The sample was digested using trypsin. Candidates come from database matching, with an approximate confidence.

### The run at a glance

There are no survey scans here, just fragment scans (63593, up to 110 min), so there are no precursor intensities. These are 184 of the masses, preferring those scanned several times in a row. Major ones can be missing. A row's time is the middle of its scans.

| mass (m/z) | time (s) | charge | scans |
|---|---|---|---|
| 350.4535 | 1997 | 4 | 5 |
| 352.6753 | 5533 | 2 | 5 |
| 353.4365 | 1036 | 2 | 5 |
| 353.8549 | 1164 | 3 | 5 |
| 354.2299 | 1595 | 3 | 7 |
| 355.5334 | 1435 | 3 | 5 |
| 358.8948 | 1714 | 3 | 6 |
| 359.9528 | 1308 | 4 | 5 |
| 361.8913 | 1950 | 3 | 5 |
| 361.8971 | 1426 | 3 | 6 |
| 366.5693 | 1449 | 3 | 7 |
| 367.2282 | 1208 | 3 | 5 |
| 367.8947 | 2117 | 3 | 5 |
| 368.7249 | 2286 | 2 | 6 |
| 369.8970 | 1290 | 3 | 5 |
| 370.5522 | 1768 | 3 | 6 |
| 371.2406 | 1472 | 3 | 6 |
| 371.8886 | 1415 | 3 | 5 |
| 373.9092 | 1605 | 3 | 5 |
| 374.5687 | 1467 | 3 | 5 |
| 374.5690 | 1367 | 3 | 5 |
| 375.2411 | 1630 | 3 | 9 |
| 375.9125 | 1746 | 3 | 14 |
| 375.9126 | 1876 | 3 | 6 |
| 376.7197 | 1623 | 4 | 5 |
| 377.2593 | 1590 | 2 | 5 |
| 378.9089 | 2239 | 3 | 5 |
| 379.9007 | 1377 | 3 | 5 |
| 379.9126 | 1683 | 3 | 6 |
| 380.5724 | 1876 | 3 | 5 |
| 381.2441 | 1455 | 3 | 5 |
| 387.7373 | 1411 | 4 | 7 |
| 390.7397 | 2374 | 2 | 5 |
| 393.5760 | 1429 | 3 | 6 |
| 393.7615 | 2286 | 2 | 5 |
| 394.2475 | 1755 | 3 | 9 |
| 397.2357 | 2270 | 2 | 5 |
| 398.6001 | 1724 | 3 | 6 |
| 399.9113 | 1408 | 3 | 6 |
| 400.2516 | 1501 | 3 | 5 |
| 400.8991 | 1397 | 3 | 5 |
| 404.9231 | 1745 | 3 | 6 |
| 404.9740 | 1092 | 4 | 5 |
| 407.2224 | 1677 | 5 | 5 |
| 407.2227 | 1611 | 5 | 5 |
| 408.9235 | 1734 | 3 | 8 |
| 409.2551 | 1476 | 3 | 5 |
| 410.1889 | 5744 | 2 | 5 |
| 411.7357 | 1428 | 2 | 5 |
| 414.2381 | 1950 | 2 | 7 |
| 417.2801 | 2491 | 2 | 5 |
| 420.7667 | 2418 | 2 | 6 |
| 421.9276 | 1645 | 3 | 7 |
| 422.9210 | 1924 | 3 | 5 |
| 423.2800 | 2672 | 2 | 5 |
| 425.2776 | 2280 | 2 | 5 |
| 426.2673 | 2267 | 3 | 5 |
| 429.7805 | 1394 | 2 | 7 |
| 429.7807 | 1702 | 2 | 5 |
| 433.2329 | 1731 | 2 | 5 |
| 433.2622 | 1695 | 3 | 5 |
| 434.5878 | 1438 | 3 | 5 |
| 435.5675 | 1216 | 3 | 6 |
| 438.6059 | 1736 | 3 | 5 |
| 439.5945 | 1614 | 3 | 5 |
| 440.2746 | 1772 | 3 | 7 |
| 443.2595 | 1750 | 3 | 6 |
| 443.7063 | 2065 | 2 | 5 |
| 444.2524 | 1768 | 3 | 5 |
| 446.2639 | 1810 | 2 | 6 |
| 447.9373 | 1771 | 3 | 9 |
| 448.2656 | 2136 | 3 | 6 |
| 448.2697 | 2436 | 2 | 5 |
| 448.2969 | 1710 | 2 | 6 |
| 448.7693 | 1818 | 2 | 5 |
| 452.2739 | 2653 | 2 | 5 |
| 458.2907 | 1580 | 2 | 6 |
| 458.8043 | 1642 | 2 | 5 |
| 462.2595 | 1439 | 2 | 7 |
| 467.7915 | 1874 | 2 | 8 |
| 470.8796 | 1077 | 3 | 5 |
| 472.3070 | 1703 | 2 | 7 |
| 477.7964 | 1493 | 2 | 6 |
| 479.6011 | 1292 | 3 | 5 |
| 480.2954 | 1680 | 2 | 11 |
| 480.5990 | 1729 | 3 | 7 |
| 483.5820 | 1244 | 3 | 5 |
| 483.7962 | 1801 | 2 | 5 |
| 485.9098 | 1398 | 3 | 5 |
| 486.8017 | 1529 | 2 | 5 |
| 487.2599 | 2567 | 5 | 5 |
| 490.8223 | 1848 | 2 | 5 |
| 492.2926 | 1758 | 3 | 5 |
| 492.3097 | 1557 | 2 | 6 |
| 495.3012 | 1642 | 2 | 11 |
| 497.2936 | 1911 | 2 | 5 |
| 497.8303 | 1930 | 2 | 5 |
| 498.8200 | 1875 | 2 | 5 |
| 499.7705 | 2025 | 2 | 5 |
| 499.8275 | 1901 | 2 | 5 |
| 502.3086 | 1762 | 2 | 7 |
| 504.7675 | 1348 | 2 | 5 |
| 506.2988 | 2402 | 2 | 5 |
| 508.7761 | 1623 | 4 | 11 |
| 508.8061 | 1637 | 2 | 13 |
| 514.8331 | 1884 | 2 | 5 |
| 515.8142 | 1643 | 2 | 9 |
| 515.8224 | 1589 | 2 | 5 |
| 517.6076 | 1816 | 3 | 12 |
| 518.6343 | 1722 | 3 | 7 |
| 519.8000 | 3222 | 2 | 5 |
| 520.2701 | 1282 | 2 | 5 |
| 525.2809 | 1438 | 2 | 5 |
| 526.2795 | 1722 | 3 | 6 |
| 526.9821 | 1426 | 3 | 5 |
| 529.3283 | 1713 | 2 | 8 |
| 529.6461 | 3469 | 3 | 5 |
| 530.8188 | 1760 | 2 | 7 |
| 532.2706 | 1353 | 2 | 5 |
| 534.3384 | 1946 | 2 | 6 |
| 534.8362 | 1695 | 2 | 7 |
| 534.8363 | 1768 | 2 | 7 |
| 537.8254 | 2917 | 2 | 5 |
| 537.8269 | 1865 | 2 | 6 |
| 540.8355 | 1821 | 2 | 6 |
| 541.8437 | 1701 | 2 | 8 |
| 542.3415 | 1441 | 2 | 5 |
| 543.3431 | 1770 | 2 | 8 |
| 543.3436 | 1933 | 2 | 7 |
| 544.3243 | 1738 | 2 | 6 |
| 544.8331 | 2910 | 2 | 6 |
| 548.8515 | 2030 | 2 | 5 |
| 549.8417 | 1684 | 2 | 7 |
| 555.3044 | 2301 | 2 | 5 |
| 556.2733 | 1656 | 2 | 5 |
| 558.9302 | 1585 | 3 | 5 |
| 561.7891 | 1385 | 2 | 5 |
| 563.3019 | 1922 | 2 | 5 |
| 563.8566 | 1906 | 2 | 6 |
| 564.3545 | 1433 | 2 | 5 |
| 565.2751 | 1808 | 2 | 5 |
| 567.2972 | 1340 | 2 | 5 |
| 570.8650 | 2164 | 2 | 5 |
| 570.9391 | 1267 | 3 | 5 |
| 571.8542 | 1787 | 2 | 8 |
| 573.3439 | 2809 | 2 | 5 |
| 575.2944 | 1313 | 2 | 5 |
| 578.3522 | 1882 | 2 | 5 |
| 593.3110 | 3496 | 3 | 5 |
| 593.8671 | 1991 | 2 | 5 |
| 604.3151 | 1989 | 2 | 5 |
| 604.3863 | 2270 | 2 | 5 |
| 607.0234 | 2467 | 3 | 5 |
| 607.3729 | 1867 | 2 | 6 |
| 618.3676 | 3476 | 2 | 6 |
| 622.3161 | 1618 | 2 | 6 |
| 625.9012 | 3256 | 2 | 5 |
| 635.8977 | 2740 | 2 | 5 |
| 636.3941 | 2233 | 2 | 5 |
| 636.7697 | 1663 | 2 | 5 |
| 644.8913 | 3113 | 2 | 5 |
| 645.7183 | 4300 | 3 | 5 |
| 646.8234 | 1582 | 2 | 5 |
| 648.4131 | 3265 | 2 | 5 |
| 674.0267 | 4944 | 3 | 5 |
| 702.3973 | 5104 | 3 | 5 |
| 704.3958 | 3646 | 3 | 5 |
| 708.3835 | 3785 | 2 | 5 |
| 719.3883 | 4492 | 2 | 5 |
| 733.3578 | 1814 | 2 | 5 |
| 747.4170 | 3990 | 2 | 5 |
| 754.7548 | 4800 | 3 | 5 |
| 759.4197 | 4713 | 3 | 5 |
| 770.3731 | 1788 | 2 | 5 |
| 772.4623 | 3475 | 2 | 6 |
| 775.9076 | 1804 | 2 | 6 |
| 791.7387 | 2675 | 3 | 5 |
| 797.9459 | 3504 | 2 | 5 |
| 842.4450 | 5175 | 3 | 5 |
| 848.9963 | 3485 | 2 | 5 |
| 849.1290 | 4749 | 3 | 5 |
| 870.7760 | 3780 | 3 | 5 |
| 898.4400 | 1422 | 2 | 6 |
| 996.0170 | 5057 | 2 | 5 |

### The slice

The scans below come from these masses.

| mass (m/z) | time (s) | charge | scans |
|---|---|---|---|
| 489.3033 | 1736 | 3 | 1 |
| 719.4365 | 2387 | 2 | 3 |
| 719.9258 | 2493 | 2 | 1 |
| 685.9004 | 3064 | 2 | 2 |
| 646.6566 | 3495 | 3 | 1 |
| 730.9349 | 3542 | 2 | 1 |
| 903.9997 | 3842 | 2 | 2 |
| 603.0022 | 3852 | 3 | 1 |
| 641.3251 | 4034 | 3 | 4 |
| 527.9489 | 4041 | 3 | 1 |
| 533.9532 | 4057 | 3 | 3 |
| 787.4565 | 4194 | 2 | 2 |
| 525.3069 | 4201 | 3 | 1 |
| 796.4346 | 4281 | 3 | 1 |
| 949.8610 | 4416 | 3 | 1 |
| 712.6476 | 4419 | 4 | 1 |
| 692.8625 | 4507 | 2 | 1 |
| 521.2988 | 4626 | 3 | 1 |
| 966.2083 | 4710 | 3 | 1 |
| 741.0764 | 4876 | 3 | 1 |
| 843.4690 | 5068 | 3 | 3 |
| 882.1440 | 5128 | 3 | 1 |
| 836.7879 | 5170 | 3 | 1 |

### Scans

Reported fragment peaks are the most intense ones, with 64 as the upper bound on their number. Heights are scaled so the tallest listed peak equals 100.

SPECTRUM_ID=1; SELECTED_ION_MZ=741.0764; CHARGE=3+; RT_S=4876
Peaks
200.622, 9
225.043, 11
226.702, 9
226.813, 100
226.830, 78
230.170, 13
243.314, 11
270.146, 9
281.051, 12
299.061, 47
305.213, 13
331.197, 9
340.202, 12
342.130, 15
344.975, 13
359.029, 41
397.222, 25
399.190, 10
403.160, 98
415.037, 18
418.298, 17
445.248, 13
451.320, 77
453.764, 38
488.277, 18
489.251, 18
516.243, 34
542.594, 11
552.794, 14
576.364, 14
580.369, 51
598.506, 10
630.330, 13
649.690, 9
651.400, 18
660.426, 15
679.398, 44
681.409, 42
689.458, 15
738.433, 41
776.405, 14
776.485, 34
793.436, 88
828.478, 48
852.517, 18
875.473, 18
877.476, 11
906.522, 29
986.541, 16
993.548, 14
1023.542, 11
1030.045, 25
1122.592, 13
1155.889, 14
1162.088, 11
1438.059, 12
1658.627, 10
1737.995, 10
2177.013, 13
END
Likeliest peptide: (+304.21)-SSTVNISELSAFTEK(+304.21)
P(correct): 99%
Assignments: 451.320 (y1), 580.369 (y2), 681.409 (y3), 828.478 (y4), 986.541 (y6), 679.398 (b4), 793.436 (b5), 906.522 (b6), 993.548 (b7), 1122.592 (b8), 776.405 (b5-17), 651.400 (a4), 305.213 (tag ion)

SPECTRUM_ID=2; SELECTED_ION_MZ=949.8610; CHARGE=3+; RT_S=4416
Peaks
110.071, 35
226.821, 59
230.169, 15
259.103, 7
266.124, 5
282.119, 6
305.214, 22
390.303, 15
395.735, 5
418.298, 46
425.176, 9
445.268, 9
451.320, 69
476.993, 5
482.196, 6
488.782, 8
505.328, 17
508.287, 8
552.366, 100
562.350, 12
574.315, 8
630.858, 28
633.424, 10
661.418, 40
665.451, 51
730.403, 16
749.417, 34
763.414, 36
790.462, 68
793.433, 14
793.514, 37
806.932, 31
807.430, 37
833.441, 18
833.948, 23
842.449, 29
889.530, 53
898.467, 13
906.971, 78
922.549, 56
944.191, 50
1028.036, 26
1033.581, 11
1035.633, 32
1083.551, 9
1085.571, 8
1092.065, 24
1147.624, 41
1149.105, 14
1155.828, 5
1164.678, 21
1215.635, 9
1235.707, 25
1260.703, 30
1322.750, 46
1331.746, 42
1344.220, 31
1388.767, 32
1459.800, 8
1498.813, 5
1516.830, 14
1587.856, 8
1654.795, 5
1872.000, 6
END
Likeliest peptide: (+304.21)-LSGVEVSGNLAGHSAEIEQLTK(+304.21)
P(correct): 99%
Assignments: 451.320 (y1), 552.366 (y2), 665.451 (y3), 793.514 (y4), 922.549 (y5), 1035.633 (y6), 1164.678 (y7), 1235.707 (y8), 1322.750 (y9), 1459.800 (y10), 730.403 (y10^2), 1516.830 (y11), 1587.856 (y12), 1872.000 (y15), 1215.635 (y21^2), 418.298 (b1), 505.328 (b2), 562.350 (b3), 661.418 (b4), 790.462 (b5), 889.530 (b6), 1033.581 (b8), 1147.624 (b9), 1260.703 (b10), 1331.746 (b11), 1388.767 (b12), 763.414 (b13^2), 806.932 (b14^2), 842.449 (b15^2), 906.971 (b16^2), 1028.036 (b18^2), 1092.065 (b19^2), 1498.813 (y11-18), 1085.571 (y18-17^2), 833.441 (b15-18^2), 898.467 (b16-17^2), 1083.551 (b19-17^2), 390.303 (a1), 633.424 (a4), 944.191 (p-17^3), 259.103 (SGN internal), 266.124 (AGH internal), 282.119 (GHS internal), 425.176 (HSAE internal), 110.071 (imm H), 305.214 (tag ion), 807.430 (b14^2 13C), 833.948 (b15-18^2 13C)

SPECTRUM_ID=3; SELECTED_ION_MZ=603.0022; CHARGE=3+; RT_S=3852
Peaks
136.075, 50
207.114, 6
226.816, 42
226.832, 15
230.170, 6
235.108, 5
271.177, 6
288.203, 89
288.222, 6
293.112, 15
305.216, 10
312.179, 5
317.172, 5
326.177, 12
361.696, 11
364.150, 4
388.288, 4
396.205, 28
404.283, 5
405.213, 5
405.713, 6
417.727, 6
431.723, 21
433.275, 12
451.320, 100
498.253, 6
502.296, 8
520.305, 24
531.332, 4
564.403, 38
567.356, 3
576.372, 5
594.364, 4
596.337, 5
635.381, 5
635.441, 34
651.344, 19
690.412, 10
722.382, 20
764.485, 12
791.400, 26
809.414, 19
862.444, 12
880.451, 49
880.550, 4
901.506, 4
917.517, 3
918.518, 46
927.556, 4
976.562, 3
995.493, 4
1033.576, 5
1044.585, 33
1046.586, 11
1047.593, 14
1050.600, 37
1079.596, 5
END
Likeliest peptide: (+304.21)-QSMASAYEAIK(+304.21)
P(correct): 99%
Assignments: 451.320 (y1), 564.403 (y2), 635.441 (y3), 764.485 (y4), 433.275 (b1), 520.305 (b2), 651.344 (b3), 722.382 (b4), 809.414 (b5), 880.451 (b6), 502.296 (b2-18), 791.400 (b5-18), 862.444 (b6-18), 207.114 (AY-28 internal), 235.108 (AY internal), 293.112 (YE internal), 364.150 (AYE internal), 136.075 (imm Y), 305.216 (tag ion)

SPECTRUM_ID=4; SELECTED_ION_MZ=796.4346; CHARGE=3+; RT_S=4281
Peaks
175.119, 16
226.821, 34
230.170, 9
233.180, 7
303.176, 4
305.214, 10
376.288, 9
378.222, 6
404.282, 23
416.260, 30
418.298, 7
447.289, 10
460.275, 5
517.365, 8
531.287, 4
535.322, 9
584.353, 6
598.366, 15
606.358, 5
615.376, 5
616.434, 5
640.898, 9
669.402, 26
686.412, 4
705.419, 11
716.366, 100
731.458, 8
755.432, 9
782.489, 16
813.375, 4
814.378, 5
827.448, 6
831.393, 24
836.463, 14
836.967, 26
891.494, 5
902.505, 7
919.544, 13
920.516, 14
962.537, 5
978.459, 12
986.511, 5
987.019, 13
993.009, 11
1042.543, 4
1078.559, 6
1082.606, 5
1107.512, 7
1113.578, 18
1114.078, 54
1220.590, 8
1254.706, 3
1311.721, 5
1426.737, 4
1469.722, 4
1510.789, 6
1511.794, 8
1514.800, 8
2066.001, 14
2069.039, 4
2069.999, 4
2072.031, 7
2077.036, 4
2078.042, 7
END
Likeliest peptide: (+304.21)-VMAEK(+304.21)LEFN(+0.98)GQDLQR
P(correct): 99%
Assignments: 175.119 (y1), 303.176 (y2), 416.260 (y3), 531.287 (y4), 716.366 (y6), 831.393 (y7), 978.459 (y8), 1107.512 (y9), 1220.590 (y10), 404.282 (b1), 535.322 (b2), 606.358 (b3), 584.353 (b5^2), 640.898 (b6^2), 705.419 (b7^2), 836.463 (b9^2), 986.511 (b12^2), 813.375 (y7-18), 376.288 (a1), 305.214 (tag ion), 836.967 (b9^2 13C)

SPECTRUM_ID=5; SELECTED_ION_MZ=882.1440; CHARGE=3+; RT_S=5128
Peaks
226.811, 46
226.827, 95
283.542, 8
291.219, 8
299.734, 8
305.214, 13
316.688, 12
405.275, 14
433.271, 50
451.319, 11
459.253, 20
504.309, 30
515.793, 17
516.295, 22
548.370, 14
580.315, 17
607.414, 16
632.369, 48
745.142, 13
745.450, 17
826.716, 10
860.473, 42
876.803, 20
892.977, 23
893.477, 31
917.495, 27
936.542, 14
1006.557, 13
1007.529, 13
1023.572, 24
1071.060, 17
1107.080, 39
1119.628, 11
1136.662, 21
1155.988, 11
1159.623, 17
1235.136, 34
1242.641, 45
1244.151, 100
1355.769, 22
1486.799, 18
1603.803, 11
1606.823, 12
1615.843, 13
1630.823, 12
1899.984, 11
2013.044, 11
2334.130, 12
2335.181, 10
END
Likeliest peptide: (+304.21)-QAQIN(+0.98)GLEMAFLSAEEK(+304.21)R
P(correct): 99%
Assignments: 607.414 (y2), 936.542 (y5), 1023.572 (y6), 1136.662 (y7), 892.977 (y13^2), 1899.984 (y14), 2013.044 (y15), 1071.060 (y16^2), 433.271 (b1), 504.309 (b2), 632.369 (b3), 745.450 (b4), 860.473 (b5), 917.495 (b6), 1159.623 (b8), 1006.557 (y6-17), 1119.628 (y7-17), 405.275 (a1), 305.214 (tag ion), 893.477 (y13^2 13C)

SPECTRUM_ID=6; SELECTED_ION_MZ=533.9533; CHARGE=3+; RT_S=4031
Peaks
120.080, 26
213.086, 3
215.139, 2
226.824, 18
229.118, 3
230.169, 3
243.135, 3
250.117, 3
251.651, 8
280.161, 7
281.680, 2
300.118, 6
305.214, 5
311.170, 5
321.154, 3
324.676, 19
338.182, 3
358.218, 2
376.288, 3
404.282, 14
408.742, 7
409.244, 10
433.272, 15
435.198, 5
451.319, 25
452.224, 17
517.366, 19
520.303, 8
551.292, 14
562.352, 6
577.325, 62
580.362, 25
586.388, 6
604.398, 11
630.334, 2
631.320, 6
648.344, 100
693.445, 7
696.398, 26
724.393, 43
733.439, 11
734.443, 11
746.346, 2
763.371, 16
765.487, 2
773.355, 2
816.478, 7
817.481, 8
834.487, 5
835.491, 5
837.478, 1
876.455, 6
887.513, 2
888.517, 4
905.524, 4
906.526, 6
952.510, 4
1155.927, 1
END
Likeliest peptide: (+304.21)-QSGFLDPVNYR
P(correct): 99%
Assignments: 338.182 (y2), 452.224 (y3), 551.292 (y4), 648.344 (y5), 324.676 (y5^2), 763.371 (y6), 876.455 (y7), 433.272 (b1), 520.303 (b2), 577.325 (b3), 724.393 (b4), 837.478 (b5), 952.510 (b6), 321.154 (y2-17), 435.198 (y3-17), 631.320 (y5-17), 746.346 (y6-17), 696.398 (a4), 213.086 (DP internal), 229.118 (LD internal), 311.170 (PVN internal), 120.080 (imm F), 305.214 (tag ion)

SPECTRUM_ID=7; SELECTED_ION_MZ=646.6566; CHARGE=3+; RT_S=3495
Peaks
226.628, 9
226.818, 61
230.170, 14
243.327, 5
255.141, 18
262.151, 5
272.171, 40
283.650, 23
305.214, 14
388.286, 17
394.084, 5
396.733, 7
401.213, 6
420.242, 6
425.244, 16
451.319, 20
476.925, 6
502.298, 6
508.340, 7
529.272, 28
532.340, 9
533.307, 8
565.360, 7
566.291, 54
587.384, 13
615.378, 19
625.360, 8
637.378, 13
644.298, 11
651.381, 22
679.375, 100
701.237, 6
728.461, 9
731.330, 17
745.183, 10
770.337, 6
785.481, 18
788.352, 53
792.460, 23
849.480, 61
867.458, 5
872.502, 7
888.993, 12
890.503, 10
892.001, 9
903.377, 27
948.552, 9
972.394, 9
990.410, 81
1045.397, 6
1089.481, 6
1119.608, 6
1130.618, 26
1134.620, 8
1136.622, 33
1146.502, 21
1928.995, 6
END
Likeliest peptide: (+304.21)-M(+15.99)GGLLGVSN(+0.98)GSDQEPR
P(correct): 99%
Assignments: 272.171 (y2), 401.213 (y3), 529.272 (y4), 644.298 (y5), 731.330 (y6), 788.352 (y7), 903.377 (y8), 990.410 (y9), 1089.481 (y10), 1146.502 (y11), 566.291 (b3), 679.375 (b4), 792.460 (b5), 849.480 (b6), 948.552 (b7), 770.337 (y7-18), 972.394 (y9-18), 615.378 (b4-64), 728.461 (b5-64), 785.481 (b6-64), 651.381 (a4), 305.214 (tag ion)

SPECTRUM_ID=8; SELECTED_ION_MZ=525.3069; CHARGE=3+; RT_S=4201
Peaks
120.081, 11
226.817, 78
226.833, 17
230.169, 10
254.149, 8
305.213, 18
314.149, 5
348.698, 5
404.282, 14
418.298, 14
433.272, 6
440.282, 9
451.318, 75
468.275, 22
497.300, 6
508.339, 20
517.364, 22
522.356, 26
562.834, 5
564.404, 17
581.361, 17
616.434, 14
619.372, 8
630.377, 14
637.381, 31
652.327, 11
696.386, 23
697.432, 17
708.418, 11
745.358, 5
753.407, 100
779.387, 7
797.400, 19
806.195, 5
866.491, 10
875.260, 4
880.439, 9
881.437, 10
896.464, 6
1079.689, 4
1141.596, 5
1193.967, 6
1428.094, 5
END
Likeliest peptide: (+304.21)-YLDGLADAK(+304.21)
P(correct): 99%
Assignments: 451.318 (y1), 522.356 (y2), 637.381 (y3), 708.418 (y4), 468.275 (b1), 581.361 (b2), 696.386 (b3), 753.407 (b4), 866.491 (b5), 619.372 (y3-18), 440.282 (a1), 305.213 (tag ion)

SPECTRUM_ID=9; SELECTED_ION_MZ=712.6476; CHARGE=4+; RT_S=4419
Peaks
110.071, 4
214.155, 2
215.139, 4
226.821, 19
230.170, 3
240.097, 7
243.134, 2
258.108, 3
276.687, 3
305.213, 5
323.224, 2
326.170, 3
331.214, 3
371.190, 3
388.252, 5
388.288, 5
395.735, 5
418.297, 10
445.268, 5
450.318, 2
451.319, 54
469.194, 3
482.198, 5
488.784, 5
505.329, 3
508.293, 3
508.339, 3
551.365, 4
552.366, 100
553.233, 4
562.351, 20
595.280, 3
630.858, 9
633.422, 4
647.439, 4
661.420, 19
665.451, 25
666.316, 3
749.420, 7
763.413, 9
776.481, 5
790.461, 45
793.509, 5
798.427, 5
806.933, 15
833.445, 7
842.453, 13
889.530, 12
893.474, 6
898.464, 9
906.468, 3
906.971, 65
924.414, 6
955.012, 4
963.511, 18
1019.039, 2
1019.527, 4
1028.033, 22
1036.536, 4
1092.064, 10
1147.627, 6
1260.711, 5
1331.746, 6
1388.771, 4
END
The same neutral mass as scan 2, in a different charge state and at about the same time. Shared peaks include that scan's b15^2, b16^2, b18^2, b19^2, y1, y2, y3 and y4.
Likeliest peptide: (+304.21)-LSGVEVSGNLAGHSAEIEQLTK(+304.21)
P(correct): 99%
Assignments: 451.319 (y1), 552.366 (y2), 276.687 (y2^2), 665.451 (y3), 793.509 (y4), 418.297 (b1), 505.329 (b2), 562.351 (b3), 661.420 (b4), 790.461 (b5), 889.530 (b6), 1147.627 (b9), 1260.711 (b10), 1331.746 (b11), 1388.771 (b12), 763.413 (b13^2), 806.933 (b14^2), 842.453 (b15^2), 906.971 (b16^2), 963.511 (b17^2), 1028.033 (b18^2), 1092.064 (b19^2), 647.439 (y3-18), 776.481 (y4-17), 388.252 (y4-18^2), 798.427 (b14-17^2), 833.445 (b15-18^2), 898.464 (b16-17^2), 1019.039 (b18-18^2), 1019.527 (b18-17^2), 633.422 (a4), 215.139 (LT internal), 240.097 (EQ-18 internal), 243.134 (EI internal), 258.108 (EQ internal), 371.190 (IEQ internal), 110.071 (imm H), 305.213 (tag ion)

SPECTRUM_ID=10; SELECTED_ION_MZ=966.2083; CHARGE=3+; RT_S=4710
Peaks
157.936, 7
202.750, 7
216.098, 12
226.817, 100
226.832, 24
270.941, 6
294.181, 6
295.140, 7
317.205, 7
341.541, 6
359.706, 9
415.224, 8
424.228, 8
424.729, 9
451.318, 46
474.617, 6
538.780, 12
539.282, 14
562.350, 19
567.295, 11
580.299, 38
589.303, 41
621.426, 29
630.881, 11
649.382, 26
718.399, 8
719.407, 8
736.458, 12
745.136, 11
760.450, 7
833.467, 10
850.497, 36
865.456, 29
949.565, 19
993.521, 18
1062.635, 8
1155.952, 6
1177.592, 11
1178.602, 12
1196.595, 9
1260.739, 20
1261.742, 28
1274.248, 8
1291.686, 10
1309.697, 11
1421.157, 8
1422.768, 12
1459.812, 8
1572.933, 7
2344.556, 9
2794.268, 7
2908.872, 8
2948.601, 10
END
Likeliest peptide: (+304.21)-GTVSSEQTTILNTPTLVNDGIK(+304.21)
P(correct): 99%
Assignments: 451.318 (y1), 621.426 (y3), 736.458 (y4), 850.497 (y5), 949.565 (y6), 1062.635 (y7), 1260.739 (y9), 630.881 (y9^2), 562.350 (b3), 649.382 (b4), 865.456 (b6), 993.521 (b7), 833.467 (y5-17), 718.399 (b5-18), 1177.592 (b9-18), 1178.602 (b9-17), 1291.686 (b10-17), 1261.742 (y9 13C)

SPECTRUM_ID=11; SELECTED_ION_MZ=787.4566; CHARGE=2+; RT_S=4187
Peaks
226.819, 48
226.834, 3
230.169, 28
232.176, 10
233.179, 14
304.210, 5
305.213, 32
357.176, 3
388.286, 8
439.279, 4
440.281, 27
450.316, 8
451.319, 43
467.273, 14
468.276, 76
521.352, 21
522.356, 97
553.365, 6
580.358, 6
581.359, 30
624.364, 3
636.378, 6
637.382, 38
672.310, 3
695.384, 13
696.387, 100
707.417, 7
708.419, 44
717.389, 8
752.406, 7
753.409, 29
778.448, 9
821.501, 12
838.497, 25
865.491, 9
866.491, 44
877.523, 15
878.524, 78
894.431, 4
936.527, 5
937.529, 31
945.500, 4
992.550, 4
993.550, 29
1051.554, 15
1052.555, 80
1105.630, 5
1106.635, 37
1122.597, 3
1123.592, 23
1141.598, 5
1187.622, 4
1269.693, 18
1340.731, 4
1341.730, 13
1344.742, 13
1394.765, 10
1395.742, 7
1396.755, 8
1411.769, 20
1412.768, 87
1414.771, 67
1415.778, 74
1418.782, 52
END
The same neutral mass as scan 8, at another charge and at about the same time. Shared peaks include that scan's b2, b3, b4, b5, y1, y2, y3 and y4.
Likeliest peptide: (+304.21)-YLDGLADAK(+304.21)
P(correct): 99%
Assignments: 451.319 (y1), 522.356 (y2), 637.382 (y3), 708.419 (y4), 821.501 (y5), 878.524 (y6), 993.550 (y7), 1106.635 (y8), 468.276 (b1), 581.359 (b2), 696.387 (b3), 753.409 (b4), 866.491 (b5), 937.529 (b6), 1052.555 (b7), 1123.592 (b8), 440.281 (a1), 553.365 (a2), 838.497 (a5), 778.448 (p-18^2), 357.176 (DGLA internal), 305.213 (tag ion)

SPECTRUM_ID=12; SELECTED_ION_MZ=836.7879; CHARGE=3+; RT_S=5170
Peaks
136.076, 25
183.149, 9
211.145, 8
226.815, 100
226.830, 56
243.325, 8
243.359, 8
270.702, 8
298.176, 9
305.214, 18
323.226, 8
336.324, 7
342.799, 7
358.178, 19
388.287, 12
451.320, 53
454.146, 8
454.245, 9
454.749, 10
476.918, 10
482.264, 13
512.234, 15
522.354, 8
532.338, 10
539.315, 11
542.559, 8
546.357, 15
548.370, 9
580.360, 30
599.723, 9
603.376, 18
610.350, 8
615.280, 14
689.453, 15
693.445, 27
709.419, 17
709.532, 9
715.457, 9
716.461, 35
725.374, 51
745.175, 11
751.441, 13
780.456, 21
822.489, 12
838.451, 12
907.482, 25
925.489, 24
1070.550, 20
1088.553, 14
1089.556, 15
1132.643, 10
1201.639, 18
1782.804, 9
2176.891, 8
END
Likeliest peptide: (+304.21)-YAADLSYLPLM(+15.99)QELEK(+304.21)
P(correct): 99%
Assignments: 451.320 (y1), 580.360 (y2), 693.445 (y3), 822.489 (y4), 539.315 (b2), 610.350 (b3), 725.374 (b4), 838.451 (b5), 925.489 (b6), 1088.553 (b7), 1201.639 (b8), 907.482 (b6-18), 1070.550 (b7-18), 358.178 (PLM(+15.99) internal), 615.280 (PLM(+15.99)QE internal), 136.076 (imm Y), 305.214 (tag ion), 1089.556 (b7 13C)

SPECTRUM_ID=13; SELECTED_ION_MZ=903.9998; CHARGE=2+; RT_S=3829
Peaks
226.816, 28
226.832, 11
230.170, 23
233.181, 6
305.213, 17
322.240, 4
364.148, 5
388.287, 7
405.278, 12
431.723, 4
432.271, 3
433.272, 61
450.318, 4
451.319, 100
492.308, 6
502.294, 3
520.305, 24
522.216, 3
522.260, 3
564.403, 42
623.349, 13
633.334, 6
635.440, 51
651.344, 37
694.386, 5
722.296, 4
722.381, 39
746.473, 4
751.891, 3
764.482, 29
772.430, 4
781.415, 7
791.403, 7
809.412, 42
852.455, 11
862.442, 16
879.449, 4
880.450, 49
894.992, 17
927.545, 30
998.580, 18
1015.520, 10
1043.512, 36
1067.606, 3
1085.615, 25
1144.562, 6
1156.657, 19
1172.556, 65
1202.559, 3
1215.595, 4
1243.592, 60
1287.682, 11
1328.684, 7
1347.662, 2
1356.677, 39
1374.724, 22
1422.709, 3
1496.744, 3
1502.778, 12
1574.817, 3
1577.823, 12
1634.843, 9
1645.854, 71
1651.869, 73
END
Same neutral mass as scan 3, at another charge and at about the same time. The peaks in common include scan 3's b3, b4, b5, b6, y1, y2, y3 and y4.
Likeliest peptide: (+304.21)-QSMASAYEAIK(+304.21)
P(correct): 99%
Assignments: 451.319 (y1), 564.403 (y2), 635.440 (y3), 764.482 (y4), 927.545 (y5), 998.580 (y6), 1085.615 (y7), 1156.657 (y8), 1287.682 (y9), 1374.724 (y10), 433.272 (b1), 520.305 (b2), 651.344 (b3), 722.381 (b4), 809.412 (b5), 880.450 (b6), 1043.512 (b7), 1172.556 (b8), 1243.592 (b9), 1356.677 (b10), 746.473 (y4-18), 1067.606 (y7-18), 502.294 (b2-18), 633.334 (b3-18), 791.403 (b5-18), 862.442 (b6-18), 405.278 (a1), 492.308 (a2), 623.349 (a3), 694.386 (a4), 781.415 (a5), 852.455 (a6), 1015.520 (a7), 1144.562 (a8), 1215.595 (a9), 1328.684 (a10), 894.992 (p-18^2), 364.148 (AYE internal), 305.213 (tag ion)

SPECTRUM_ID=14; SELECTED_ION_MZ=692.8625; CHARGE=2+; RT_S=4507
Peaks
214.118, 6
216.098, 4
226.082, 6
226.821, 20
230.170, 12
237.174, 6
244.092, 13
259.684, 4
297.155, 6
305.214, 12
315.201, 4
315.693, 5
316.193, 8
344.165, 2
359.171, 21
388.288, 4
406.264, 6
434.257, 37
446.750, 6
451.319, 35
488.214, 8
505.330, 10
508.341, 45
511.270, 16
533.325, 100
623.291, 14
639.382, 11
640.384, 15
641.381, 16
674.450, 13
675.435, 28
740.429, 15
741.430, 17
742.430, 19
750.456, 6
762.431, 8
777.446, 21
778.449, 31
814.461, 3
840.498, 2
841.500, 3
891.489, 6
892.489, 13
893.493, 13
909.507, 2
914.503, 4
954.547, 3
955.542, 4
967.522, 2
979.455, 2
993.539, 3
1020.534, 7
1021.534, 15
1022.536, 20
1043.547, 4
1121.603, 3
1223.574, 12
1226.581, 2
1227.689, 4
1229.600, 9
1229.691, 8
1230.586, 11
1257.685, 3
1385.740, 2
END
Likeliest peptide: not identified
Several fragments fit a peptide of similar m/z: (+304.21)-EVPFNEVNVTMGK(+304.21) [z=3] - 451.319 (y1), 508.341 (y2), 533.325 (b2), 639.382 (y3), 740.429 (y4), 777.446 (b4), 891.489 (b5), 1020.534 (b6)

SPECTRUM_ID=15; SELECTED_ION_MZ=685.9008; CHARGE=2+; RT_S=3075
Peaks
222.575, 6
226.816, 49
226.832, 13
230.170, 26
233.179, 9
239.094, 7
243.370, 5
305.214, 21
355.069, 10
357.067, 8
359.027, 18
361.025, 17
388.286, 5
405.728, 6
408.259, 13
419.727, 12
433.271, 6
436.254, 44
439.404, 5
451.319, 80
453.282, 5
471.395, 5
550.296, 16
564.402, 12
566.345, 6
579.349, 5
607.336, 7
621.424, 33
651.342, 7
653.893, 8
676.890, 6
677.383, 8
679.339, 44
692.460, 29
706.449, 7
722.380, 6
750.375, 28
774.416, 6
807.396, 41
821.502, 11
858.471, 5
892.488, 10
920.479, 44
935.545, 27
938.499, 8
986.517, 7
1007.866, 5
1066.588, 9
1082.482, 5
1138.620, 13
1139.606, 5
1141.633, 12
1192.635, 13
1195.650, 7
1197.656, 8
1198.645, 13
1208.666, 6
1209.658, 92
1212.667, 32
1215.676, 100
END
Likeliest peptide: (+304.21)-MNEAGIK(+304.21)
P(correct): 99%
Assignments: 451.319 (y1), 564.402 (y2), 621.424 (y3), 692.460 (y4), 821.502 (y5), 935.545 (y6), 436.254 (b1), 550.296 (b2), 679.339 (b3), 750.375 (b4), 807.396 (b5), 920.479 (b6), 408.259 (a1), 651.342 (a3), 722.380 (a4), 892.488 (a6), 676.890 (p-18^2), 677.383 (p-17^2), 305.214 (tag ion)

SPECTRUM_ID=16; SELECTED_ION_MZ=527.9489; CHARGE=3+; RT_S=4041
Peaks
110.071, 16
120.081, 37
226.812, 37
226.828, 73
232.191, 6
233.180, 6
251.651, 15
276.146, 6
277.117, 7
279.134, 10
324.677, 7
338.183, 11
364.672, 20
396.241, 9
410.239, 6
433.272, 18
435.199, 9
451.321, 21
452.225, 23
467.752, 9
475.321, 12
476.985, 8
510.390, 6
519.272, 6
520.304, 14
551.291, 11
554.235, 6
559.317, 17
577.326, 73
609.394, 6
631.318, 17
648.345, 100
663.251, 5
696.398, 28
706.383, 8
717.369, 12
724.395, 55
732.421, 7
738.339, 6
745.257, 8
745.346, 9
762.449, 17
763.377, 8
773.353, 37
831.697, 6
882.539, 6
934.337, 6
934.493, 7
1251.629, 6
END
Likeliest peptide: no peptide assigned

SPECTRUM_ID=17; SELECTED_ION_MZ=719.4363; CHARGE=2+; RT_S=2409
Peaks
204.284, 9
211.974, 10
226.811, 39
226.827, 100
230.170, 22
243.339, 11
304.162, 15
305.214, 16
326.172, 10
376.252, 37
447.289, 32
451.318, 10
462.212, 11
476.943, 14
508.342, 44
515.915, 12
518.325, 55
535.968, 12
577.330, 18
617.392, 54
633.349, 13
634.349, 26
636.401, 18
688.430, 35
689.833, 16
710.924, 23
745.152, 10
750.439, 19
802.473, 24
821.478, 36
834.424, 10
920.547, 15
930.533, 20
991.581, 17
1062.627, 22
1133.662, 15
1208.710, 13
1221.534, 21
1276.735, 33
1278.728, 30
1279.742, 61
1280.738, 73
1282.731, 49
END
Likeliest peptide: (+304.21)-AAAVANQGK(+304.21)
P(correct): 99%
Assignments: 451.318 (y1), 508.342 (y2), 636.401 (y3), 750.439 (y4), 821.478 (y5), 920.547 (y6), 991.581 (y7), 1062.627 (y8), 376.252 (b1), 447.289 (b2), 518.325 (b3), 617.392 (b4), 688.430 (b5), 802.473 (b6), 930.533 (b7), 710.924 (p-17^2), 305.214 (tag ion)

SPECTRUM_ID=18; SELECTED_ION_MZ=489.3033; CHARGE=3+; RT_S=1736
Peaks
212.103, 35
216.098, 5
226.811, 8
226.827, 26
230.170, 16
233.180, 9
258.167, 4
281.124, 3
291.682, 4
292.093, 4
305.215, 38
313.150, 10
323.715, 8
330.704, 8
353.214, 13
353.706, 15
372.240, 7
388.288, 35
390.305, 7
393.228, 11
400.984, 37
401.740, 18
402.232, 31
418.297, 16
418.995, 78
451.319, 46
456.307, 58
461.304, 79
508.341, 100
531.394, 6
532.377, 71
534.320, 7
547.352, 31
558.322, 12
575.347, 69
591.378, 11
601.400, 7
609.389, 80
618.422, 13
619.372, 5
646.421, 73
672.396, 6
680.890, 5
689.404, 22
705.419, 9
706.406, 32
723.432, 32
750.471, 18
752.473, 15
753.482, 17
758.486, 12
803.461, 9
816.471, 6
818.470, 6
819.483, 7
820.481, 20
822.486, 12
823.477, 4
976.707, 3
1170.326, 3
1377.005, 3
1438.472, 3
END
Likeliest peptide: VK(+304.21)NPNTGK(+304.21)
P(correct): 99%
Assignments: 451.319 (y1), 508.341 (y2), 609.389 (y3), 723.432 (y4), 820.481 (y5), 532.377 (b2), 646.421 (b3), 323.715 (b3^2), 372.240 (b4^2), 591.378 (y3-18), 705.419 (y4-18), 706.406 (y4-17), 353.214 (y4-18^2), 353.706 (y4-17^2), 803.461 (y5-17), 401.740 (y5-18^2), 402.232 (y5-17^2), 618.422 (a3), 212.103 (NP internal), 216.098 (NT internal), 313.150 (PNT internal), 547.352 (K(+304.21)N internal), 305.215 (tag ion)

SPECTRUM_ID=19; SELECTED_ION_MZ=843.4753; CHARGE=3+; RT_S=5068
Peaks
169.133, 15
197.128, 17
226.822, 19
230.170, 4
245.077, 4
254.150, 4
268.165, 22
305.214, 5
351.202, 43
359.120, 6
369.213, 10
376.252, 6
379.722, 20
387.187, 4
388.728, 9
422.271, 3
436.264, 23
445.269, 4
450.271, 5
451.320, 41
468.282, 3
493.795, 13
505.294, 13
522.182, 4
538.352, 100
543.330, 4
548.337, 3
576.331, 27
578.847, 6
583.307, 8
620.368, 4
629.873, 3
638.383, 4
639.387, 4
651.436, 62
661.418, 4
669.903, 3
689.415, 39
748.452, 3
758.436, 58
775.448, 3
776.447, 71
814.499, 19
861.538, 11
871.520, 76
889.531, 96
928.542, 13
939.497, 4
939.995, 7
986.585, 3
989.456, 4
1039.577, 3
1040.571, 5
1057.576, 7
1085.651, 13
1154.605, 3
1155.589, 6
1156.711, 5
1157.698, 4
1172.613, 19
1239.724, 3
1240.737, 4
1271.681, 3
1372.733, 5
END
Likeliest peptide: (+304.21)-AEALSLPVATVDENYLSK(+304.21)
P(correct): 99%
Assignments: 451.320 (y1), 538.352 (y2), 651.436 (y3), 814.499 (y4), 928.542 (y5), 1057.576 (y6), 1172.613 (y7), 1271.681 (y8), 1372.733 (y9), 376.252 (b1), 505.294 (b2), 576.331 (b3), 689.415 (b4), 776.447 (b5), 889.531 (b6), 986.585 (b7), 1085.651 (b8), 1039.577 (y6-18), 1154.605 (y7-18), 1155.589 (y7-17), 758.436 (b5-18), 871.520 (b6-18), 1239.724 (b10-18), 548.337 (a3), 661.418 (a4), 748.452 (a5), 861.538 (a6), 169.133 (PV-28 internal), 197.128 (PV internal), 245.077 (DE internal), 268.165 (PVA internal), 359.120 (DEN internal), 369.213 (PVAT internal), 387.187 (ATVD internal), 468.282 (PVATV internal), 522.182 (DENY internal), 583.307 (PVATVD internal), 305.214 (tag ion), 1240.737 (b10-18 13C)

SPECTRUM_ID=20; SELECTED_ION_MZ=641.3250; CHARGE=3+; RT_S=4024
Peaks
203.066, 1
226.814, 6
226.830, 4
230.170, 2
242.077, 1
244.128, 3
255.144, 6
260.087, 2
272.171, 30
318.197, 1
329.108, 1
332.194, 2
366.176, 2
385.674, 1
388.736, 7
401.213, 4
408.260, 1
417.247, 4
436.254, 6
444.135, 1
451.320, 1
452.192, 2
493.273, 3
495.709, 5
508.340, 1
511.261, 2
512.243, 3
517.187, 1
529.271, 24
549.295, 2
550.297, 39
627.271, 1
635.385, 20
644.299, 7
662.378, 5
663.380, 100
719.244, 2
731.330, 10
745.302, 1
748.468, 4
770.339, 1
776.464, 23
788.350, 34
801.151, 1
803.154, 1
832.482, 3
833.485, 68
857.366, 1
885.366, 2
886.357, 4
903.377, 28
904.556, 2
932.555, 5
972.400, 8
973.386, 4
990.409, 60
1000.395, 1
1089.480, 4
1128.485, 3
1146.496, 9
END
Relative to scan 7, this peptide measures about 15.99 Da lighter. Shared peaks include that scan's y4, y5, y6, y7, y8, y9, y10 and y11. Shifted by that mass: that scan's b3 to 550.297, b4 to 663.380, b5 to 776.464, b6 to 833.485, b7 to 932.555.
Likeliest peptide: (+304.21)-MGGLLGVSN(+0.98)GSDQEPR
P(correct): 99%
Assignments: 272.171 (y2), 401.213 (y3), 529.271 (y4), 644.299 (y5), 731.330 (y6), 788.350 (y7), 903.377 (y8), 452.192 (y8^2), 990.409 (y9), 495.709 (y9^2), 1089.480 (y10), 1146.496 (y11), 436.254 (b1), 493.273 (b2), 550.297 (b3), 663.380 (b4), 776.464 (b5), 833.485 (b6), 932.555 (b7), 255.144 (y2-17), 511.261 (y4-18), 512.243 (y4-17), 627.271 (y5-17), 770.339 (y7-18), 385.674 (y7-18^2), 885.366 (y8-18), 886.357 (y8-17), 972.400 (y9-18), 973.386 (y9-17), 1128.485 (y11-18), 408.260 (a1), 635.385 (a4), 748.468 (a5), 904.556 (a7), 203.066 (SN(+0.98) internal), 242.077 (SN(+0.98)G-18 internal), 244.128 (GVS internal), 260.087 (SN(+0.98)G internal)

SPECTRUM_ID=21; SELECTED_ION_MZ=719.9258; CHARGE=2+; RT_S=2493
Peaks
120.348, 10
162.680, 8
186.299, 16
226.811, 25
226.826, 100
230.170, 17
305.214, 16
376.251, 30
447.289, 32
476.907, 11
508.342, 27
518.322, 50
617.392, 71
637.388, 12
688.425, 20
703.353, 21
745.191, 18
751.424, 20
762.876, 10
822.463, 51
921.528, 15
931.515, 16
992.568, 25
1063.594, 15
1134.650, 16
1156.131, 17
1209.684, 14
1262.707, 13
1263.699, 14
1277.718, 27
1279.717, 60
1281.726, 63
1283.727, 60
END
Against scan 17, the neutral mass is about 0.98 Da heavier. The peaks in common include that scan's b1, b2, b3, b4, b5 and y2. Moved by the same mass: scan 17's b7 to 931.515, y3 to 637.388, y4 to 751.424, y5 to 822.463, y6 to 921.528.
Likeliest peptide: (+304.21)-AAAVANQ(+0.98)GK(+304.21)
P(correct): 99%
Assignments: 508.342 (y2), 637.388 (y3), 751.424 (y4), 822.463 (y5), 921.528 (y6), 992.568 (y7), 1063.594 (y8), 376.251 (b1), 447.289 (b2), 518.322 (b3), 617.392 (b4), 688.425 (b5), 931.515 (b7), 305.214 (tag ion)

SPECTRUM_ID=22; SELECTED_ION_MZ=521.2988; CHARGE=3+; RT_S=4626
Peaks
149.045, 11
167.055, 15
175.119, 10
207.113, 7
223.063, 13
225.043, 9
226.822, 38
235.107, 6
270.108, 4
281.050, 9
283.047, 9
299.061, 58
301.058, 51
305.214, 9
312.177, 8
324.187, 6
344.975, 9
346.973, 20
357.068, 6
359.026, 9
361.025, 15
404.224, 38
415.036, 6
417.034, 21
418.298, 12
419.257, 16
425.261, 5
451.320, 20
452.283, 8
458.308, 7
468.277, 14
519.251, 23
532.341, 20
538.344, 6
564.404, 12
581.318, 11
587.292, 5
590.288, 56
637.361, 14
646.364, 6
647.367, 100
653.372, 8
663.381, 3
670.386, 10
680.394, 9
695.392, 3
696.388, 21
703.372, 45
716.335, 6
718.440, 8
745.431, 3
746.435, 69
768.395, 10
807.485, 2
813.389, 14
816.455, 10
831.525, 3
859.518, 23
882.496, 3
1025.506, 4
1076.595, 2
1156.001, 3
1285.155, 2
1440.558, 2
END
Likeliest peptide: (+304.21)-NIDVLIADTAGR
P(correct): 99%
Assignments: 175.119 (y1), 404.224 (y4), 519.251 (y5), 590.288 (y6), 703.372 (y7), 816.455 (y8), 419.257 (b1), 532.341 (b2), 647.367 (b3), 746.435 (b4), 859.518 (b5), 718.440 (a4), 831.525 (a5), 305.214 (tag ion)
Another precursor seems to contribute: (+304.21)-YIDVDDLLHR [z=3] - 312.177 (y2), 425.261 (y3), 538.344 (y4), 653.372 (y5), 696.388 (b3), 768.395 (y6), 1025.506 (b6)

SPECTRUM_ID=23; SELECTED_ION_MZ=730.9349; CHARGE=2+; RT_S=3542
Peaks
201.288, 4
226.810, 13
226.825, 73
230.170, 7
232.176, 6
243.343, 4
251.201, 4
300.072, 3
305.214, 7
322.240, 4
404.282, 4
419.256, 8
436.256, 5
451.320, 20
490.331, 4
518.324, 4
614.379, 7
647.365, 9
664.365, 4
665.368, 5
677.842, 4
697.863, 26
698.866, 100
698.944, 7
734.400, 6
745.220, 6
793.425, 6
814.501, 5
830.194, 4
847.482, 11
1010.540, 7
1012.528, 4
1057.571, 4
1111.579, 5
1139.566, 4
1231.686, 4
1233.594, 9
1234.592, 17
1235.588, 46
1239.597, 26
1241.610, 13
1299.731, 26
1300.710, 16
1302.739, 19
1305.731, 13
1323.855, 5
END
Likeliest peptide: (+304.21)-NVESLYK(+304.21)
P(correct): 90%
Assignments: 451.320 (y1), 614.379 (y2), 814.501 (y4), 419.256 (b1), 518.324 (b2), 647.365 (b3), 734.400 (b4), 847.482 (b5), 1010.540 (b6), 490.331 (a2), 305.214 (tag ion)

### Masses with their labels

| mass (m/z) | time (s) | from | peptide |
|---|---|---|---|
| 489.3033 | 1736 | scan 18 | VK(+304.21)NPNTGK(+304.21) |
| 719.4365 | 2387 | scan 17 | (+304.21)-AAAVANQGK(+304.21) |
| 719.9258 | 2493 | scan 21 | (+304.21)-AAAVANQ(+0.98)GK(+304.21) |
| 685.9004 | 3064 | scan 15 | (+304.21)-MNEAGIK(+304.21) |
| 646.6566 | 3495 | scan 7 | (+304.21)-M(+15.99)GGLLGVSN(+0.98)GSDQEPR |
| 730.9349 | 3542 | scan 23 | (+304.21)-NVESLYK(+304.21) |
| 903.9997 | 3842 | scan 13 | (+304.21)-QSMASAYEAIK(+304.21) |
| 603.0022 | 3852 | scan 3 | (+304.21)-QSMASAYEAIK(+304.21) |
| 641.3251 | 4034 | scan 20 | (+304.21)-MGGLLGVSN(+0.98)GSDQEPR |
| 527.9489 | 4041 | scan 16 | unknown |
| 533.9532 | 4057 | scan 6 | (+304.21)-QSGFLDPVNYR |
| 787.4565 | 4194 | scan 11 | (+304.21)-YLDGLADAK(+304.21) |
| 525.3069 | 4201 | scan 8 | (+304.21)-YLDGLADAK(+304.21) |
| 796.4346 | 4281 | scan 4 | (+304.21)-VMAEK(+304.21)LEFN(+0.98)GQDLQR |
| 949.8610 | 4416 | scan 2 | (+304.21)-LSGVEVSGNLAGHSAEIEQLTK(+304.21) |
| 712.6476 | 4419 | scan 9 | (+304.21)-LSGVEVSGNLAGHSAEIEQLTK(+304.21) |
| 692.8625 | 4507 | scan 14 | unknown |
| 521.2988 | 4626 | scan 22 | (+304.21)-NIDVLIADTAGR |
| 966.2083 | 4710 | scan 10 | (+304.21)-GTVSSEQTTILNTPTLVNDGIK(+304.21) |
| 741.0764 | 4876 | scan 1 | (+304.21)-SSTVNISELSAFTEK(+304.21) |
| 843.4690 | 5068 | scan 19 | (+304.21)-AEALSLPVATVDENYLSK(+304.21) |
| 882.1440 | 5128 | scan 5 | (+304.21)-QAQIN(+0.98)GLEMAFLSAEEK(+304.21)R |
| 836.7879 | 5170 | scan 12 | (+304.21)-YAADLSYLPLM(+15.99)QELEK(+304.21) |